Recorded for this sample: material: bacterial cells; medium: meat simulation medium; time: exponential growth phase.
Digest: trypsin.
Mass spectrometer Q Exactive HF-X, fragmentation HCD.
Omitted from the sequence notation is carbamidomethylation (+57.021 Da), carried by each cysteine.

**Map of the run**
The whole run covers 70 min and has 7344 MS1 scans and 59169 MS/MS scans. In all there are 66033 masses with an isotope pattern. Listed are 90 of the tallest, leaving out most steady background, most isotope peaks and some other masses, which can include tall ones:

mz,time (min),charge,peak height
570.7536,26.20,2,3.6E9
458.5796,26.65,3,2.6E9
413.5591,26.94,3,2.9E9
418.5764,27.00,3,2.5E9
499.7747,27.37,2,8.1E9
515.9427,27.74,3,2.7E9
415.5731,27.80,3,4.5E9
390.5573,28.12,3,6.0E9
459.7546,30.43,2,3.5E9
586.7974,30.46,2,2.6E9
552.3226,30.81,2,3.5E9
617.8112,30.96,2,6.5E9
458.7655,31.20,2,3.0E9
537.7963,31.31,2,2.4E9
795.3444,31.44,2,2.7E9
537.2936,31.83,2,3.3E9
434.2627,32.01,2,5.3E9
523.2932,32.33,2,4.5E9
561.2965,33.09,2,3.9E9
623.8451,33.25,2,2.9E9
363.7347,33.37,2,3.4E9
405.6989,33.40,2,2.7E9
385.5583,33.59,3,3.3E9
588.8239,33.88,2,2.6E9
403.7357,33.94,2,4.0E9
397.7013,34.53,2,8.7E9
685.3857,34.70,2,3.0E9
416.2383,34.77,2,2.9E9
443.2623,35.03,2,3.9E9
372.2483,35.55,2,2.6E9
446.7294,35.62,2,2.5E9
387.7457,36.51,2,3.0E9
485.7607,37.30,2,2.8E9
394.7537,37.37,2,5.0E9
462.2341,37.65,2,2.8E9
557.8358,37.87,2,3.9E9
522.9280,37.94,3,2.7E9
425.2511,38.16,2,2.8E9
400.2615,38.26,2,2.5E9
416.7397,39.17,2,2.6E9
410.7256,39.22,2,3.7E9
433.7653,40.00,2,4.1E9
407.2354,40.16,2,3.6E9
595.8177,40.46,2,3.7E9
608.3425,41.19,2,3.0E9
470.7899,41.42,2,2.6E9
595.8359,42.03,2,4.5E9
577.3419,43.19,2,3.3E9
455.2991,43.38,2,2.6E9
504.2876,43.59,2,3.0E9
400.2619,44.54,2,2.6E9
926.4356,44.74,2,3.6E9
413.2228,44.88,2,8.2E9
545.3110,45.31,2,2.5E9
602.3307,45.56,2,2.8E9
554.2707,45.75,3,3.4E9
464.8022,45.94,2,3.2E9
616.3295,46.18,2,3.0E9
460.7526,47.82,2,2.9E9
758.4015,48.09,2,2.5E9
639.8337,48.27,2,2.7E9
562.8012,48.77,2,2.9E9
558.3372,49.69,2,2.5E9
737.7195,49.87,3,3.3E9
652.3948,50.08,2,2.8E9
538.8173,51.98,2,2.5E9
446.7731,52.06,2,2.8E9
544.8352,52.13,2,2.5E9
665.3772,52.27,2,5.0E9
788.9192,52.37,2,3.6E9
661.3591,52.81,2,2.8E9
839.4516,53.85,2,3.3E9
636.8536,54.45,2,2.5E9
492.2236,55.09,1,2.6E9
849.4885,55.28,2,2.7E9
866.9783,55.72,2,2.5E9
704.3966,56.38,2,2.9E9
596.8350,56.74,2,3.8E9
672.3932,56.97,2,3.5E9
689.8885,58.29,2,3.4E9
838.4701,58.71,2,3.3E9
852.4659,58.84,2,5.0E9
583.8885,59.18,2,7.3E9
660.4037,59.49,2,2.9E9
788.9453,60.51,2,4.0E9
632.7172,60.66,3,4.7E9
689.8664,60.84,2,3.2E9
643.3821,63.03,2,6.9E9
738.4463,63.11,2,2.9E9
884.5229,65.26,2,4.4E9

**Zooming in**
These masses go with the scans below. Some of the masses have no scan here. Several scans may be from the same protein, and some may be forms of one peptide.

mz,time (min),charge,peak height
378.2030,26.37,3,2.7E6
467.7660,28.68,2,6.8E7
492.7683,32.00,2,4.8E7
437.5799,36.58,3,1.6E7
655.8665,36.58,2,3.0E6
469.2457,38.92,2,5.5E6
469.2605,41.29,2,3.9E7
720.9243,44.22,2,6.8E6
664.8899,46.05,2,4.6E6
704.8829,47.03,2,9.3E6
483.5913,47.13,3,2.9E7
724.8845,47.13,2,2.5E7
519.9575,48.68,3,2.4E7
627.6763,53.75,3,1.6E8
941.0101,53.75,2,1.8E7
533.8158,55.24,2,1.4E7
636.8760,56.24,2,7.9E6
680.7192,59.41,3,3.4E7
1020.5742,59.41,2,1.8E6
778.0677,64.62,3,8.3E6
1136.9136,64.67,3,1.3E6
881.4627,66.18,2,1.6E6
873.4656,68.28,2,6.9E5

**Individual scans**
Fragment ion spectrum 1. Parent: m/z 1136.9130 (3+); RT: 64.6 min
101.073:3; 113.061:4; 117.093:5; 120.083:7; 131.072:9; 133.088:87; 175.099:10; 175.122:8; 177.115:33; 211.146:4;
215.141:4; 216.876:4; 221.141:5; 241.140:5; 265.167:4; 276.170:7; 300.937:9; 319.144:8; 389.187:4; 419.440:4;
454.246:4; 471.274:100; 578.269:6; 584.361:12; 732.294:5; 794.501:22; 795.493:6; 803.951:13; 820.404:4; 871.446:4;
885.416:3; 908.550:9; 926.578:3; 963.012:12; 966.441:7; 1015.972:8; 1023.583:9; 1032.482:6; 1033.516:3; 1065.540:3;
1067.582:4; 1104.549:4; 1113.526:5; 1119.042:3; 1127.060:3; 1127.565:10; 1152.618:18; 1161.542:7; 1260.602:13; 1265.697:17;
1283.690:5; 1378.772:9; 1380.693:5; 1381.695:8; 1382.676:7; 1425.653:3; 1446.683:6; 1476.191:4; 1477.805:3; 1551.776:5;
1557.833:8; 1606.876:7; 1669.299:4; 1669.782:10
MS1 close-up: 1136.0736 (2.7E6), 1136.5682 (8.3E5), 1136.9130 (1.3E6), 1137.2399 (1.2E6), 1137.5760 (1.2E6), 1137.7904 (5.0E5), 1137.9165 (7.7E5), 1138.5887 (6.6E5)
Leading candidate: AVSDFDHLFEVGEGGN[+0.9840]GAQVIIEDNPLLPQAR
Est. probability: 85%
Lower-ranked matches: other [15%]
Source protein: Hydroquinone-specific extradiol dioxygenase (mhqA, A0A2X0RZK8)
Matched peaks: y4 = 471.274, y7 = 794.501, y10 = 1152.618, y11 = 1265.697, b11 = 1260.602, y5 = 584.361, y12 = 1378.772, y8 = 908.550, y9 = 1023.583, b20²⁺ = 1015.972, y1 = 175.122, b10 = 1161.542, b19²⁺ = 966.441, immonium F = 120.083, b13 = 1446.683, b9 = 1032.482, y4-NH3 = 454.246, b8 = 885.416, immonium Q = 101.073

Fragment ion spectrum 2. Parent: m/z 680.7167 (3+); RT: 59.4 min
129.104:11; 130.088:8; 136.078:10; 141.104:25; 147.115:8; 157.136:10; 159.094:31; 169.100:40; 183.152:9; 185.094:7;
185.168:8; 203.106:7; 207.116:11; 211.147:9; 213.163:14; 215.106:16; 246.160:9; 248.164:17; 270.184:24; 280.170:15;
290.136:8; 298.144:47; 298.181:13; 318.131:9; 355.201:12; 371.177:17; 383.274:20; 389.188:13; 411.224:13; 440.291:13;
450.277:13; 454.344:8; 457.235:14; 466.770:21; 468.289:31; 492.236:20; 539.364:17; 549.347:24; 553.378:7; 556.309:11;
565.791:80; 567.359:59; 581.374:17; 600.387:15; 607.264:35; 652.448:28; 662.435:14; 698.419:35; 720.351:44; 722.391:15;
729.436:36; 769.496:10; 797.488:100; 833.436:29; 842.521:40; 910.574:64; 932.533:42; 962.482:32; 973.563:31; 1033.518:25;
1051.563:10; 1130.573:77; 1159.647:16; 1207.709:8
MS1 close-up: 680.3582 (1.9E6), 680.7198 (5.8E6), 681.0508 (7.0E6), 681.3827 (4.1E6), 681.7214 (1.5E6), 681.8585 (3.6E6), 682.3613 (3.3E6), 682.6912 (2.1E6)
Leading candidate: KLVIDEVIPAELLDDETK
Est. probability: 99%
Source protein: S-adenosylmethionine synthase (metK, A0A1D2LKG8)
Matched peaks: b7 = 797.488, y10²⁺ = 565.791, y10 = 1130.573, b8 = 910.574, internal PAE = 298.144, y6 = 720.351, b6 = 698.419, y5 = 607.264, y8 = 962.482, y7 = 833.436, y9 = 1033.518, y4 = 492.236, y2 = 248.164, internal VIDE = 457.235, y1-H2O = 129.104, a7 = 769.496, b11 = 1207.709, y1-NH3 = 130.088, y1 = 147.115, b4 = 454.344

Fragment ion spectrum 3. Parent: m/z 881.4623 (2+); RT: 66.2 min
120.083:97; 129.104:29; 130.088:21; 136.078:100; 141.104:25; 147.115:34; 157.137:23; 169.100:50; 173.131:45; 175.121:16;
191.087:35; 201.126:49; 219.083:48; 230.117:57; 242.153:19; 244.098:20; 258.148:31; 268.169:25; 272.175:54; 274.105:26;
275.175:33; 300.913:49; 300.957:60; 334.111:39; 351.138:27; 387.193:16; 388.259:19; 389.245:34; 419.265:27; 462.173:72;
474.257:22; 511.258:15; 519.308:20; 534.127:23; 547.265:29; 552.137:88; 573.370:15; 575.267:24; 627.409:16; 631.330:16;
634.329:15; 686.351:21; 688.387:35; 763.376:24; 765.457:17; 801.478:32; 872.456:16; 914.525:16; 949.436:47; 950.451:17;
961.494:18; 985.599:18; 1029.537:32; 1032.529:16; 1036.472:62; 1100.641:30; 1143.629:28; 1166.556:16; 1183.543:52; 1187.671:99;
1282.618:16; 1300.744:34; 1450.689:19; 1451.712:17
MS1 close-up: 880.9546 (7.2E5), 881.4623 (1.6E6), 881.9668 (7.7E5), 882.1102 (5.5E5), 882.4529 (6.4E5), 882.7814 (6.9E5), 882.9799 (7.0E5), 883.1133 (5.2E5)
Leading candidate: M[+15.9949]ADQISDAILDAILEK
Est. probability: 99%
Source protein: S-adenosylmethionine synthase (metK, A0A1D2LKG8)
Matched peaks: y11 = 1187.671, b4 = 462.173, b2 = 219.083, b3 = 334.111, a2 = 191.087, y12 = 1300.744, y3 = 389.245, y1 = 147.115, y7 = 801.478, y2-H2O = 258.148, y10 = 1100.641, y1-H2O = 129.104, internal SDA = 274.105, y1-NH3 = 130.088, y9 = 985.599, internal ISDA = 387.193, parent-H2O²⁺ = 872.456, y5 = 573.370, b5-CH4SO = 511.258

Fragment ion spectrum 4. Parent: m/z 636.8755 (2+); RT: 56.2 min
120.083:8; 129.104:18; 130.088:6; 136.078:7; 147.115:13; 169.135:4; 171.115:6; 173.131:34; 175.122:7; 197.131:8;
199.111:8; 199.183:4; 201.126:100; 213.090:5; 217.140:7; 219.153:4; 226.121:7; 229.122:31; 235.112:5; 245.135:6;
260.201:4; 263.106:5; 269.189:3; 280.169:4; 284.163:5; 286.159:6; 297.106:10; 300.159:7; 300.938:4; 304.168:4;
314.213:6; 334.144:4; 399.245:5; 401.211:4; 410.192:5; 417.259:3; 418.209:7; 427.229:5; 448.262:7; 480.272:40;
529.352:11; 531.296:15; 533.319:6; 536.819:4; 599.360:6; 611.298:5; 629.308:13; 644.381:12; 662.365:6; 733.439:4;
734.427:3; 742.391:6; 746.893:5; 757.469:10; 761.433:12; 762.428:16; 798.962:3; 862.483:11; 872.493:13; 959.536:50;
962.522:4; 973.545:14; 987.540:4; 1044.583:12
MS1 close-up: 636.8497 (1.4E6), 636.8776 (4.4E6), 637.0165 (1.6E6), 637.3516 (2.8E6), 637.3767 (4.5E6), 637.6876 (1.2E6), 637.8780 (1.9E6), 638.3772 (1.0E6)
Leading candidate: SLIPTVEMAIAK
Est. probability: 98%
Source protein: Response regulator (eutV, A0A1D2L2J6)
Matched peaks: b2 = 201.126, y9 = 959.536, y9²⁺ = 480.272, a2 = 173.131, y1-H2O = 129.104, internal PTVEMA = 629.308, y1 = 147.115, y7 = 761.433, y8 = 862.483, internal PT = 199.111, y6 = 662.365, y1-NH3 = 130.088, internal PT-CO = 171.115, b3 = 314.213, y5 = 533.319, y10²⁺ = 536.819
Looks chimeric with: DLATDLIINER, 2+, precursor 636.85. Ions: y1 = 175.122, b2 = 229.122, b3 = 300.159, y2 = 304.168, b4 = 401.211, y3 = 418.209, y4 = 531.296, y5 = 644.381, y6 = 757.469, y7 = 872.493, y8 = 973.545, y9 = 1044.583

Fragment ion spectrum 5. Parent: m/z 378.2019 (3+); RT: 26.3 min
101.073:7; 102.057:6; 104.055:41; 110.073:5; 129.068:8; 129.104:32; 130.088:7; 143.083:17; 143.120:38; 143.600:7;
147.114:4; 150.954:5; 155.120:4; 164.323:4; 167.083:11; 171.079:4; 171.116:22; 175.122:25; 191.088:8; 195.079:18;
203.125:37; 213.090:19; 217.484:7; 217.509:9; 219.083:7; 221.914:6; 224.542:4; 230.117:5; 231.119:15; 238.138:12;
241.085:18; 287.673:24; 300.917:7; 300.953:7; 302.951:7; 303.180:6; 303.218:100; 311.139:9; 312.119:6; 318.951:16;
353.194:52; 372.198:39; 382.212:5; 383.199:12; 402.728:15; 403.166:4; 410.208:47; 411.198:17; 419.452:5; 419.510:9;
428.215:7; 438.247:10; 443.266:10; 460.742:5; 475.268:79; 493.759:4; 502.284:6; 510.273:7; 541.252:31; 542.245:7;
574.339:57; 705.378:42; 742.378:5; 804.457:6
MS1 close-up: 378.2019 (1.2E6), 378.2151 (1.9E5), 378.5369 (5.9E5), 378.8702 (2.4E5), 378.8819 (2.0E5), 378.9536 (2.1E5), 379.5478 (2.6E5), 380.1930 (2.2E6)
Leading candidate: QEAVMVGDKR
Est. probability: 99%
Source protein: Lipid II isoglutaminyl synthase (glutamine-hydrolyzing) subunit MurT (murT, A0A1D2LSK5)
Matched peaks: y2 = 303.218, y4 = 475.268, y5 = 574.339, y6²⁺ = 353.194, b4-H2O = 410.208, y6 = 705.378, immonium M = 104.055, parent-H2O³⁺ = 372.198, internal AV-CO = 143.120, internal VM-CO = 203.125, b5-H2O = 541.252, y1 = 175.122, y5²⁺ = 287.673, internal AV = 171.116, b2-NH3 = 241.085, internal VM = 231.119, y7²⁺ = 402.728, y4²⁺ = 238.138, y8²⁺ = 438.247, b3-H2O = 311.139, y2-NH3²⁺ = 143.600, b4 = 428.215, a1 = 101.073, b3-NH3 = 312.119, immonium E = 102.057, y7 = 804.457, a2 = 230.117, y9-H2O²⁺ = 493.759

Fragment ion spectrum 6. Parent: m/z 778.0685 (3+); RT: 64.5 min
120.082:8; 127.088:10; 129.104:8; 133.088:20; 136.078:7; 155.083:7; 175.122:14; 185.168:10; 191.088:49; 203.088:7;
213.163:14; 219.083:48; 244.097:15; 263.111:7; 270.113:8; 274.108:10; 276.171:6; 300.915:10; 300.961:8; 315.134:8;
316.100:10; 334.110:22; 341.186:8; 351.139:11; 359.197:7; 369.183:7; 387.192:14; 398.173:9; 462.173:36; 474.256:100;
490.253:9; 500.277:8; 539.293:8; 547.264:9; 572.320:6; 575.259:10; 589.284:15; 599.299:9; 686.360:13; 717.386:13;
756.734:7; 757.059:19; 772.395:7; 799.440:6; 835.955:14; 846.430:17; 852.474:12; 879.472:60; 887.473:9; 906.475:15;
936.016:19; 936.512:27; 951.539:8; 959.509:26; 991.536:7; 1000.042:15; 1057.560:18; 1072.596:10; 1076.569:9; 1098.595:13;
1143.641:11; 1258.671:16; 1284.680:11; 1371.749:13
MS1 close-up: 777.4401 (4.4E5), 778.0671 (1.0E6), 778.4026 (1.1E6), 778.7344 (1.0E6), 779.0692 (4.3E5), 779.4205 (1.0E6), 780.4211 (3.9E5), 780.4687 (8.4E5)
Relative to scan 3, the neutral mass is about 570.27 Da heavier. Shared peaks include scan 3's b2, b3 and b4. Shifted by that mass: scan 3's y1 to 717.386 (y6 here), y3 to 959.509 (y8 here), y5 to 1143.641 (y10 here), y7 to 1371.749 (y12 here).
Leading candidate: M[+15.9949]ADQISDAILDAILEKDPMAR
Est. probability: 99%
Source protein: S-adenosylmethionine synthase (metK, A0A1D2LKG8)
Matched peaks: y4 = 474.256, y16²⁺ = 879.472, a2 = 191.088, b2 = 219.083, b4 = 462.173, y17²⁺ iso1 = 936.512, y8 = 959.509, b3 = 334.110, y17²⁺ = 936.016, y19²⁺ = 1057.560, y7 = 846.430, y11 = 1258.671, internal DQ = 244.097, y18²⁺ = 1000.042, y5 = 589.284, internal ISDA = 387.192, y1 = 175.122, y15²⁺ = 835.955, y6 = 717.386, y12 = 1371.749, y10 = 1143.641, internal SDA = 274.108, b3-H2O = 316.100, b5 = 575.259, y9 = 1072.596, a5 = 547.264, b4-CH4SO = 398.173, b3-CH4SO = 270.113, internal ADQ = 315.134, internal KDP = 341.186, parent-CH4SO³⁺ = 756.734, y18-NH3²⁺ = 991.536, y6²⁺ = 359.197, parent-NH3³⁺ = 772.395, internal MA = 203.088, b2-CH4SO = 155.083, y10²⁺ = 572.320

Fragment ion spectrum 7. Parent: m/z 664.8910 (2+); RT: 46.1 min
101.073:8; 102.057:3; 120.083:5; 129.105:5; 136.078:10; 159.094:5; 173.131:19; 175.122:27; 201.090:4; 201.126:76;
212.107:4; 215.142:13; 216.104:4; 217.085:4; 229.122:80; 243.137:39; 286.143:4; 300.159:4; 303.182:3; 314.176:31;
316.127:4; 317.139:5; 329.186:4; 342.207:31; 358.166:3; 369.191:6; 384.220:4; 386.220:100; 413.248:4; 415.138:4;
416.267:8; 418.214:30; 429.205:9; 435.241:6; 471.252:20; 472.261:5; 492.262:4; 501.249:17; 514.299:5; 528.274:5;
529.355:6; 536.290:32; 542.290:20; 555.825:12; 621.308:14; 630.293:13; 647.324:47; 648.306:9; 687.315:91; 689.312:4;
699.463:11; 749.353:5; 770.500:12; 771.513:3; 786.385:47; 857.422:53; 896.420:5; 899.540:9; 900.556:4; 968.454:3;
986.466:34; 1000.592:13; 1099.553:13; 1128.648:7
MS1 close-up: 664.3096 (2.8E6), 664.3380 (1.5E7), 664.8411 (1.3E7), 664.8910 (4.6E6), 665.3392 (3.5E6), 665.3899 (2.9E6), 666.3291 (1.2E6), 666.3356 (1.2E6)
Leading candidate: TVQTEAGLILQR
Est. probability: 99%
Source protein: LysR family transcriptional regulator (CNY62_04970, A0A1D2LNS2)
Matched peaks: b2 = 201.126, y1 = 175.122, a2 = 173.131, y9 = 1000.592, y10-H2O²⁺ = 555.825, y7 = 770.500, y6 = 699.463, y8 = 899.540, immonium Q = 101.073, y3 = 416.267, y10 = 1128.648, y4 = 529.355, b3 = 329.186, immonium E = 102.057, y2 = 303.182
Looks chimeric with: DILEAVGEDPNR, 2+, precursor 664.34. Ions: b2 = 229.122, b3 = 342.207, y3 = 386.220, b4 = 471.252, y4 = 501.249, b5 = 542.290, y5 = 630.293, y6 = 687.315, y7 = 786.385, y8 = 857.422, y9 = 986.466, y10 = 1099.553

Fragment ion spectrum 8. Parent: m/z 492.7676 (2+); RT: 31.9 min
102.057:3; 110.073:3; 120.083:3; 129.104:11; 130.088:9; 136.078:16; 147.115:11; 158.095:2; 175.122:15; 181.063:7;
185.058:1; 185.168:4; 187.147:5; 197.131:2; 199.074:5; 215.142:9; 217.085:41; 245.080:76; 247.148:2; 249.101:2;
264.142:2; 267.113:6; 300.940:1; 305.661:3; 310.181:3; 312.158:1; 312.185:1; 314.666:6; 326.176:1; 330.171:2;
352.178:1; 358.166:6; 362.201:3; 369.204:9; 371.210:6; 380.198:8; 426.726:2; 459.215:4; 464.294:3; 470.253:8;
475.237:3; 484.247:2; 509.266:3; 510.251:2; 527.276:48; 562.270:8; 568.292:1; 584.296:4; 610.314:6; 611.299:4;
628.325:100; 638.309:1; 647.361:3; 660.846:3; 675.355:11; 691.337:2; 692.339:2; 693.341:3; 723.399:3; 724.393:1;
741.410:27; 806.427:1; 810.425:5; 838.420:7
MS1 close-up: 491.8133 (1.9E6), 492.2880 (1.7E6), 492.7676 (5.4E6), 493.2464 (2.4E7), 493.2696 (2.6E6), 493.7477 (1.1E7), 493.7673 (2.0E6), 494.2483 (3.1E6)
Leading candidate: FREELYK
Est. probability: 90%
Source protein: Lipid II isoglutaminyl synthase (glutamine-hydrolyzing) subunit MurT (murT, A0A1D2LSK5)
Matched peaks: immonium Y = 136.078, b5 = 675.355, y1-H2O = 129.104, y1 = 147.115, y1-NH3 = 130.088, b4 = 562.270, b6 = 838.420, a6 = 810.425, immonium E = 102.057, y2 = 310.181, a5 = 647.361, immonium F = 120.083

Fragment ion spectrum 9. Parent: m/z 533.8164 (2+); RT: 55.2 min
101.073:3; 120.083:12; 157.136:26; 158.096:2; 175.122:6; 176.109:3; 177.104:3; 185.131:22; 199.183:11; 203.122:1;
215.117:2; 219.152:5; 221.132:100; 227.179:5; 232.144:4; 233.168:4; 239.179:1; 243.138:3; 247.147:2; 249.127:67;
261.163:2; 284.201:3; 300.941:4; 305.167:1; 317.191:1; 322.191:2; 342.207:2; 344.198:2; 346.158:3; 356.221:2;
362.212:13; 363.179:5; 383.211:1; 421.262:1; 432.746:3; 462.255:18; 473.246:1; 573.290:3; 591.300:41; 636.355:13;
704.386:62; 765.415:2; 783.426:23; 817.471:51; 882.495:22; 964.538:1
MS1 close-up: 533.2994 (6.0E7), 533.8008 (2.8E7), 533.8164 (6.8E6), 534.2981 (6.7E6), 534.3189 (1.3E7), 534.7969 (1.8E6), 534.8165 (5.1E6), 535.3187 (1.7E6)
Leading candidate: AIVFTNVFR
Est. probability: 99%
Source protein: Lipid II isoglutaminyl synthase (glutamine-hydrolyzing) subunit MurT (murT, A0A1D2LSK5)
Matched peaks: a2 = 157.136, y6 = 783.426, y7 = 882.495, b2 = 185.131, y5 = 636.355, immonium F = 120.083, y1 = 175.122, b3 = 284.201, y7-H2O²⁺ = 432.746, y1-NH3 = 158.096, y2 = 322.191, y6-H2O = 765.415, y6-H2O²⁺ = 383.211, y3 = 421.262, y2-NH3 = 305.167

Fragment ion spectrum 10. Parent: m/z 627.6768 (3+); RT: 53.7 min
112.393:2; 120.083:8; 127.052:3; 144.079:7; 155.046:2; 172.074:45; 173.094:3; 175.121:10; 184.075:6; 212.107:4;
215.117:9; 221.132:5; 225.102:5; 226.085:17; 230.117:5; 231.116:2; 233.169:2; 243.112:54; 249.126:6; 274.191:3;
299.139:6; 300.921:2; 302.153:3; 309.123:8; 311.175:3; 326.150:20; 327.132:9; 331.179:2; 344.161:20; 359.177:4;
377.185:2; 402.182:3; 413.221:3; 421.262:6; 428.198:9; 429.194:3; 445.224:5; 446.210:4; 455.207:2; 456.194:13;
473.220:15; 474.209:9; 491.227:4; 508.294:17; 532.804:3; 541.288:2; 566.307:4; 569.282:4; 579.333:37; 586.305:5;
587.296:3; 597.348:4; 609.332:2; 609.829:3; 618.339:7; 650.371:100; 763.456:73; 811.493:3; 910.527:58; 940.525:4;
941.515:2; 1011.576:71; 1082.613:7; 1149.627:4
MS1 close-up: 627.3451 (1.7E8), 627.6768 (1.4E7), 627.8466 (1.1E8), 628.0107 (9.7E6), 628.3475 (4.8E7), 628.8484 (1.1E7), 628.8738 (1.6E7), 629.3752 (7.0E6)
Leading candidate: NPVGFNQAIETIALHEK
Est. probability: 90%
Source protein: Lipid II isoglutaminyl synthase (glutamine-hydrolyzing) subunit MurT (murT, A0A1D2LSK5)
Matched peaks: y5-H2O = 579.333, y4-H2O = 508.294, immonium F = 120.083, y11-NH3²⁺ = 618.339, y8 = 940.525, b2 = 212.107, y3 = 413.221, b3 = 311.175

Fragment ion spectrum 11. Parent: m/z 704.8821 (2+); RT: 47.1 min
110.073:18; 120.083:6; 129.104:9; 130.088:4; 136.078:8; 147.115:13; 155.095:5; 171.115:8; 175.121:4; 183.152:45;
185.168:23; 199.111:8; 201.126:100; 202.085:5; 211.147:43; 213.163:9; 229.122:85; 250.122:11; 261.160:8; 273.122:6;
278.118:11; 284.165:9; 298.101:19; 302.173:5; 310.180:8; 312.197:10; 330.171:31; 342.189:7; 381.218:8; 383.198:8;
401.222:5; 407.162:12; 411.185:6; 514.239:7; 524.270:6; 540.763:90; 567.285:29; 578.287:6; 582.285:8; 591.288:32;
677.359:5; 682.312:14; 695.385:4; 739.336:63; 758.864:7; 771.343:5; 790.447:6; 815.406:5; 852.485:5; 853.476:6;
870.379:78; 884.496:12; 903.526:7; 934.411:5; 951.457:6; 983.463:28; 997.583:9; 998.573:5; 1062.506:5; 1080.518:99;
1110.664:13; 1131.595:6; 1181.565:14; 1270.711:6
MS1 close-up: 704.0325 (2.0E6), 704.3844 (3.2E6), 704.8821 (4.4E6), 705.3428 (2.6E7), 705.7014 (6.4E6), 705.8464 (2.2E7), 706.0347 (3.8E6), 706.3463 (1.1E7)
Leading candidate: NYEVIIVTGTN[+0.9840]GK
Est. probability: 50%
Lower-ranked matches: HCLIGLEALPER picked at isotope +1 [15%]; other [35%]
Different peptides fit this precursor.
Source protein: Lipid II isoglutaminyl synthase (glutamine-hydrolyzing) subunit MurT (murT, A0A1D2LSK5), if the peptide is right
Matched peaks (best match): y1 = 147.115, b3 = 407.162, a2 = 250.122, b2 = 278.118, y1-H2O = 129.104, immonium Y = 136.078, y9 = 903.526, y8 = 790.447, y6 = 578.287, y7 = 677.359, y1-NH3 = 130.088

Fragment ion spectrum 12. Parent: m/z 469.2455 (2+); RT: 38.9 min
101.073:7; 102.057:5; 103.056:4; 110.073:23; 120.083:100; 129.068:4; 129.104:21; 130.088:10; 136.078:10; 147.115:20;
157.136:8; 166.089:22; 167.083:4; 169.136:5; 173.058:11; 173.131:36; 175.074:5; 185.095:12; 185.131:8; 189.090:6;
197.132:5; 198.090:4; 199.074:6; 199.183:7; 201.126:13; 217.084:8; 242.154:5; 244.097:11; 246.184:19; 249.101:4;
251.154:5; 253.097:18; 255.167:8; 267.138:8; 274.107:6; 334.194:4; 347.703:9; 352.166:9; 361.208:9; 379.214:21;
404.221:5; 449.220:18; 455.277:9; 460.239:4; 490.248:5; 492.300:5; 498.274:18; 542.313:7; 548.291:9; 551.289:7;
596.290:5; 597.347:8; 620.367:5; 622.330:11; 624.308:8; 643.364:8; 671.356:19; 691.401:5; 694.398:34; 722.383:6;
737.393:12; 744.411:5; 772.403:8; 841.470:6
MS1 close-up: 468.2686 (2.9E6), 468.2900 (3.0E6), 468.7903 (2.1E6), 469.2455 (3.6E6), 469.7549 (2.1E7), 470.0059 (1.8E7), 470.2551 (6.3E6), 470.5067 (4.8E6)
Leading candidate: DSLAFAADK
Est. probability: 70%
Lower-ranked matches: other [30%]
Source protein: histidine kinase (CNY62_09995, A0A291KHN0), if the peptide is right
Matched peaks: immonium F = 120.083, y1 = 147.115, y6 = 622.330, y1-NH3 = 130.088, y5-H2O²⁺ = 267.138, y5 = 551.289, a2 = 175.074, y4 = 404.221

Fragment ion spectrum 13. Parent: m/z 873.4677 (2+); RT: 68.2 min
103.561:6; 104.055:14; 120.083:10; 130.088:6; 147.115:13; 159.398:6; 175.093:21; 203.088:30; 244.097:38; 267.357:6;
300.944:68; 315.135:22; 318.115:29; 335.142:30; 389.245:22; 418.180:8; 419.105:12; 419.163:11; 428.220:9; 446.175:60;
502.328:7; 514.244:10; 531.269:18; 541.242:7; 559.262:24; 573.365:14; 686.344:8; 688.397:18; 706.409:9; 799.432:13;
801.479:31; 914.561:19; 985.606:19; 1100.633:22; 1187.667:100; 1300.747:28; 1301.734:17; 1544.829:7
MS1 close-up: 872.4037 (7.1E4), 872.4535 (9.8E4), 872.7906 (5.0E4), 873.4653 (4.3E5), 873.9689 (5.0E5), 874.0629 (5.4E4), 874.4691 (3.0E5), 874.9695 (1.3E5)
Compared with scan 3, this peptide measures about 15.99 Da lighter. Shared peaks include scan 3's y1, y3, y5, y7, y9, y10, y11 and y12. Moved by the same mass: that scan's b2 to 203.088, b3 to 318.115, b4 to 446.175.
Leading candidate: MADQISDAILDAILEK
Est. probability: 99%
Source protein: S-adenosylmethionine synthase (metK, A0A1D2LKG8)
Matched peaks: y11 = 1187.667, b4 = 446.175, internal DQ = 244.097, y7 = 801.479, b2 = 203.088, b3 = 318.115, y12 = 1300.747, b5 = 559.262, y3 = 389.245, y10 = 1100.633, internal ADQ = 315.135, a2 = 175.093, y9 = 985.606, y8 = 914.561, a5 = 531.269, y6 = 688.397, y5 = 573.365, immonium M = 104.055, y15-NH3²⁺ = 799.432, y1 = 147.115, internal ADQI = 428.220, a4 = 418.180, b5-H2O = 541.242, y4 = 502.328, y1-NH3 = 130.088

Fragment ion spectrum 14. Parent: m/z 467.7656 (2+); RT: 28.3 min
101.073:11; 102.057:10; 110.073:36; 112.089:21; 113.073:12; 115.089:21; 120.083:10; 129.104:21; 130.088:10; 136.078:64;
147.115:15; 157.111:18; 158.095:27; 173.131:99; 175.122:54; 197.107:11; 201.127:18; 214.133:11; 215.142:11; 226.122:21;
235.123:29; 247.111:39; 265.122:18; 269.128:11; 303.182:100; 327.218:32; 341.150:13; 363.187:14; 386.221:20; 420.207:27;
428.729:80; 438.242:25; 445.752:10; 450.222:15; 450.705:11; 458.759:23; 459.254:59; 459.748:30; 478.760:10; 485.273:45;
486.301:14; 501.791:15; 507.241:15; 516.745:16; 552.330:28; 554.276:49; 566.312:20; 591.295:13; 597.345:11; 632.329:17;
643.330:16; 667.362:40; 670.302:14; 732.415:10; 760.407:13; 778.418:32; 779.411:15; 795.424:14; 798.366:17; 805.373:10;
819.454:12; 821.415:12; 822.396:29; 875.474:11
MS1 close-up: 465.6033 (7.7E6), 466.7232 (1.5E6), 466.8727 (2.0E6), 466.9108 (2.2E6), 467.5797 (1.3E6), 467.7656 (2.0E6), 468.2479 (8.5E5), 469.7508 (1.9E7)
Leading candidate: RPELTYR
Est. probability: 90%
Source protein: Lipid II isoglutaminyl synthase (glutamine-hydrolyzing) subunit MurT (murT, A0A1D2LSK5)
Matched peaks: immonium Y = 136.078, parent-NH3²⁺ = 459.254, y1 = 175.122, y6 = 778.418, y1-NH3 = 158.095, parent-H2O²⁺ = 458.759, b6 = 760.407, b5 = 597.345

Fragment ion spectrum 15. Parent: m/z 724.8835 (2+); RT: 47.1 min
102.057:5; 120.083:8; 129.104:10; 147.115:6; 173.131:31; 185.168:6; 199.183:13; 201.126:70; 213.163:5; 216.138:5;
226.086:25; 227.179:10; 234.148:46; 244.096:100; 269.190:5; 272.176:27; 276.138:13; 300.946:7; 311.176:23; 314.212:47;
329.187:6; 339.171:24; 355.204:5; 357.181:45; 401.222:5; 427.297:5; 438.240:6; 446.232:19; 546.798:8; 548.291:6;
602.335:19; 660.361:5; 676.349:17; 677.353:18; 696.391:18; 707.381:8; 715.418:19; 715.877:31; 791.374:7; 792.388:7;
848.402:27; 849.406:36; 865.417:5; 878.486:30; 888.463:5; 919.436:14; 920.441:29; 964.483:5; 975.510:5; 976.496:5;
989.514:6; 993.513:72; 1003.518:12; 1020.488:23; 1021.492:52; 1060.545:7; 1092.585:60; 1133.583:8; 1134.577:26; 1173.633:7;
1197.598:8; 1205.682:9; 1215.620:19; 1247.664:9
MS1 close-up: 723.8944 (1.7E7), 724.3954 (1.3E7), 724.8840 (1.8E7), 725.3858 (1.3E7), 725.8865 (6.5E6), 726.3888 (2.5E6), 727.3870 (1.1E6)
Leading candidate: ENIVDYLRPDSK
Est. probability: 99%
Source protein: S-adenosylmethionine synthase (metK, A0A1D2LKG8)
Matched peaks: b2 = 244.096, y8 = 993.513, y9 = 1092.585, y2 = 234.148, b3 = 357.181, parent-H2O²⁺ = 715.877, y7 = 878.486, b2-H2O = 226.086, b3-H2O = 339.171, y6 = 715.418, y5 = 602.335, b10 = 1215.620, y4 = 446.232, y1-H2O = 129.104, y9²⁺ = 546.798, b10-H2O = 1197.598, a3 = 329.187, y1 = 147.115, internal DYLR = 548.291, b4-H2O = 438.240, internal IV-CO = 185.168, y11²⁺ = 660.361, a1 = 102.057, y8-H2O = 975.510, y2-H2O = 216.138, y8-NH3 = 976.496, internal IV = 213.163

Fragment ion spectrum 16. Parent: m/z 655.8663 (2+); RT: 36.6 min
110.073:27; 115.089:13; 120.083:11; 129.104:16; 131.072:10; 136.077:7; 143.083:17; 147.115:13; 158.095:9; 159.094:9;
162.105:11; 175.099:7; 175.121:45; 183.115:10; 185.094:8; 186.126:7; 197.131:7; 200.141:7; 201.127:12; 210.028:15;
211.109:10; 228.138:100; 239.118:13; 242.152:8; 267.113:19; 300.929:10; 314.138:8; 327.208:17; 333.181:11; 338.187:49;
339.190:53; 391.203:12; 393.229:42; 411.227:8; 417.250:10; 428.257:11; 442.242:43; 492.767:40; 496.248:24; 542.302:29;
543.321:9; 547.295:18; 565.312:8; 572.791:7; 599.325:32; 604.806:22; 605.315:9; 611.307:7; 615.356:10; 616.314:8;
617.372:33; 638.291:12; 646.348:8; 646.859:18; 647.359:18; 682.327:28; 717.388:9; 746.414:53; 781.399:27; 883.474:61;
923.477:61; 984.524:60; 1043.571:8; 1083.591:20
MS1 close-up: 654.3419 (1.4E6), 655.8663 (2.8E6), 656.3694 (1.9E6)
Leading candidate: LNVTHESIIER
Est. probability: 99%
Source protein: Hydroquinone-specific extradiol dioxygenase (mhqA, A0A2X0RZK8)
Matched peaks: b2 = 228.138, y7 = 883.474, y8 = 984.524, y6 = 746.414, internal VTH = 338.187, y1 = 175.121, y7²⁺ = 442.242, y8²⁺ = 492.767, y5 = 617.372, y10²⁺ = 599.325, y9²⁺ = 542.302, immonium H = 110.073, b7 = 781.399, y9 = 1083.591, internal HE = 267.113, parent-NH3²⁺ = 647.359, parent-H2O²⁺ = 646.859, b3 = 327.208, internal TH = 239.118, internal VT = 201.127, b7²⁺ = 391.203, b4 = 428.257, b2-NH3 = 211.109, y3 = 417.250, internal VT-H2O = 183.115, y1-NH3 = 158.095, b4-NH3 = 411.227, b5 = 565.312, a2 = 200.141

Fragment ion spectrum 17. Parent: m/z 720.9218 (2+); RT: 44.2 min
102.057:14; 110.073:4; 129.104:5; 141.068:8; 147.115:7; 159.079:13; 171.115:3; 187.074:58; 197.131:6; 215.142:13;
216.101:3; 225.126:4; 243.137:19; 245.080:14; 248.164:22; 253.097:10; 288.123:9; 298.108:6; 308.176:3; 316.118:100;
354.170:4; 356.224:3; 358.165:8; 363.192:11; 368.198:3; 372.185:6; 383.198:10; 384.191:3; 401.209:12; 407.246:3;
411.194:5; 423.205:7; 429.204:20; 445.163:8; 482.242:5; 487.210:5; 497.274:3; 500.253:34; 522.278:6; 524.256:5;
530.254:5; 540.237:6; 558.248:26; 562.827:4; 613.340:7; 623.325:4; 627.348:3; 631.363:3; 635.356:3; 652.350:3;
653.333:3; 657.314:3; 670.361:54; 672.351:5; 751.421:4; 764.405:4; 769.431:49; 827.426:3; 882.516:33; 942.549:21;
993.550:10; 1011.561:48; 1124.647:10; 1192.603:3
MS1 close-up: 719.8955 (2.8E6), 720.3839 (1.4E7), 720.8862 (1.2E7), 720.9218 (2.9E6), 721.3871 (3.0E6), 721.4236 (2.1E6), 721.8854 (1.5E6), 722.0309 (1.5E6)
Leading candidate: IGISQPTLSQQIR
Est. probability: 90%
Source protein: LysR family transcriptional regulator (CNY62_04970, A0A1D2LNS2)
Matched peaks: y8 = 942.549, y5-H2O = 613.340, y5 = 631.363, y11-NH3²⁺ = 627.348, b2 = 171.115

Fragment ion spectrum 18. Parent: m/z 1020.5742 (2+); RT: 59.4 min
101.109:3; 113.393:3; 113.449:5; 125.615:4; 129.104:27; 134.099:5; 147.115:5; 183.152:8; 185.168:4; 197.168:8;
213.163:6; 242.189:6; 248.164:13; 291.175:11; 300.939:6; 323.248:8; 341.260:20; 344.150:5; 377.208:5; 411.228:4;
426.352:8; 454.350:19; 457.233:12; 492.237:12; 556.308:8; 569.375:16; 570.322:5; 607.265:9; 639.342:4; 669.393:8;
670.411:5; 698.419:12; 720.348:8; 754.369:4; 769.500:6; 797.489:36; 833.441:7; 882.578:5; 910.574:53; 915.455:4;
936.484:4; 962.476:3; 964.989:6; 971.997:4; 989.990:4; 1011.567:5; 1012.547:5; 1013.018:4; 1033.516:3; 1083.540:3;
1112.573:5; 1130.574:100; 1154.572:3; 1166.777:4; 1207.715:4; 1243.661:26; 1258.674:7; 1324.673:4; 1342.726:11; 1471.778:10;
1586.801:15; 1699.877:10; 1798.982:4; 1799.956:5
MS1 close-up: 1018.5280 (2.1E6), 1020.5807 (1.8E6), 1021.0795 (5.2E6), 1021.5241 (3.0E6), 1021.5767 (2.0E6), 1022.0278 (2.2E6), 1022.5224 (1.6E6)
The same neutral mass as scan 2, in a different charge state and at about the same time. Recurring here: that scan's y2, y4, y5, y6, y7, y8, y9 and y10.
Leading candidate: KLVIDEVIPAELLDDETK
Est. probability: 99%
Source protein: S-adenosylmethionine synthase (metK, A0A1D2LKG8)
Matched peaks: y10 = 1130.574, b8 = 910.574, b7 = 797.489, y1-H2O = 129.104, y11 = 1243.661, b3 = 341.260, b4 = 454.350, b5 = 569.375, y14 = 1586.801, y2 = 248.164, b6 = 698.419, y4 = 492.237, internal VIDE = 457.233, y12 = 1342.726, y13 = 1471.778, y15 = 1699.877, y5 = 607.265, a4 = 426.352, b3-H2O = 323.248, y6 = 720.348, y7 = 833.441, internal LV = 213.163, b2 = 242.189, a8 = 882.578, internal DEV = 344.150, y1 = 147.115, parent-H2O²⁺ = 1011.567, y10-H2O = 1112.573, y3 = 377.208, internal PAELLD = 639.342, internal LV-CO = 185.168, b11 = 1207.715, internal IPAE = 411.228, a1 = 101.109, y9 = 1033.516, y8 = 962.476

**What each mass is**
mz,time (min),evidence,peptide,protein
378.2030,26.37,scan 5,QEAVMVGDKR,murT
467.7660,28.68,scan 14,RPELTYR,murT
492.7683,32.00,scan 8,FREELYK,murT
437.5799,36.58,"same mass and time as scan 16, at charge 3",LNVTHESIIER,mhqA
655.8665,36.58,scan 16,LNVTHESIIER,mhqA
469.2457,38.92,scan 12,DSLAFAADK (uncertain),"histidine kinase (A0A291KHN0), if the peptide is right"
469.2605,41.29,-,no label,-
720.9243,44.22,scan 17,IGISQPTLSQQIR,LysR family transcriptional regulator (A0A1D2LNS2)
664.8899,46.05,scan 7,TVQTEAGLILQR,LysR family transcriptional regulator (A0A1D2LNS2)
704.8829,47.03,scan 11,NYEVIIVTGTN[+0.9840]GK (only a guess),"murT, if the peptide is right"
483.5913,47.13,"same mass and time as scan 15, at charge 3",ENIVDYLRPDSK,metK
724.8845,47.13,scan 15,ENIVDYLRPDSK,metK
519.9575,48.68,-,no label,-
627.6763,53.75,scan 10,NPVGFNQAIETIALHEK,murT
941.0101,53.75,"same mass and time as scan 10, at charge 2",NPVGFNQAIETIALHEK,murT
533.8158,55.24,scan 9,AIVFTNVFR,murT
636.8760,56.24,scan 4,SLIPTVEMAIAK,eutV
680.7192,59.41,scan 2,KLVIDEVIPAELLDDETK,metK
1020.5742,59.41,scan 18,KLVIDEVIPAELLDDETK,metK
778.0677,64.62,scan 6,M[+15.9949]ADQISDAILDAILEKDPMAR,metK
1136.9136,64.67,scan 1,AVSDFDHLFEVGEGGN[+0.9840]GAQVIIEDNPLLPQAR,mhqA
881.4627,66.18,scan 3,M[+15.9949]ADQISDAILDAILEK,metK
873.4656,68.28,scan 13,MADQISDAILDAILEK,metK

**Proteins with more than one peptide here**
- Scans 1 and 16: 2 peptides of Hydroquinone-specific extradiol dioxygenase (mhqA, A0A2X0RZK8). These scans cover residues 101-111 and 185-216 of its 325 residues.
- Scans 2, 3, 6, 13, 15 and 18: 4 peptides of S-adenosylmethionine synthase (metK, A0A1D2LKG8). These scans cover residues 21-41, 168-179 and 219-236 of its 398 residues.
- Scans 5, 8, 9, 10 and 14: 5 peptides of Lipid II isoglutaminyl synthase (glutamine-hydrolyzing) subunit MurT (murT, A0A1D2LSK5). These scans cover residues 129-137, 236-242, 307-316, 324-340 and 434-440 of its 448 residues. Scan 11 may belong here too.
- Scans 7 and 17: 2 peptides of LysR family transcriptional regulator (CNY62_04970, A0A1D2LNS2). These scans cover residues 25-37 and 55-66 of its 292 residues.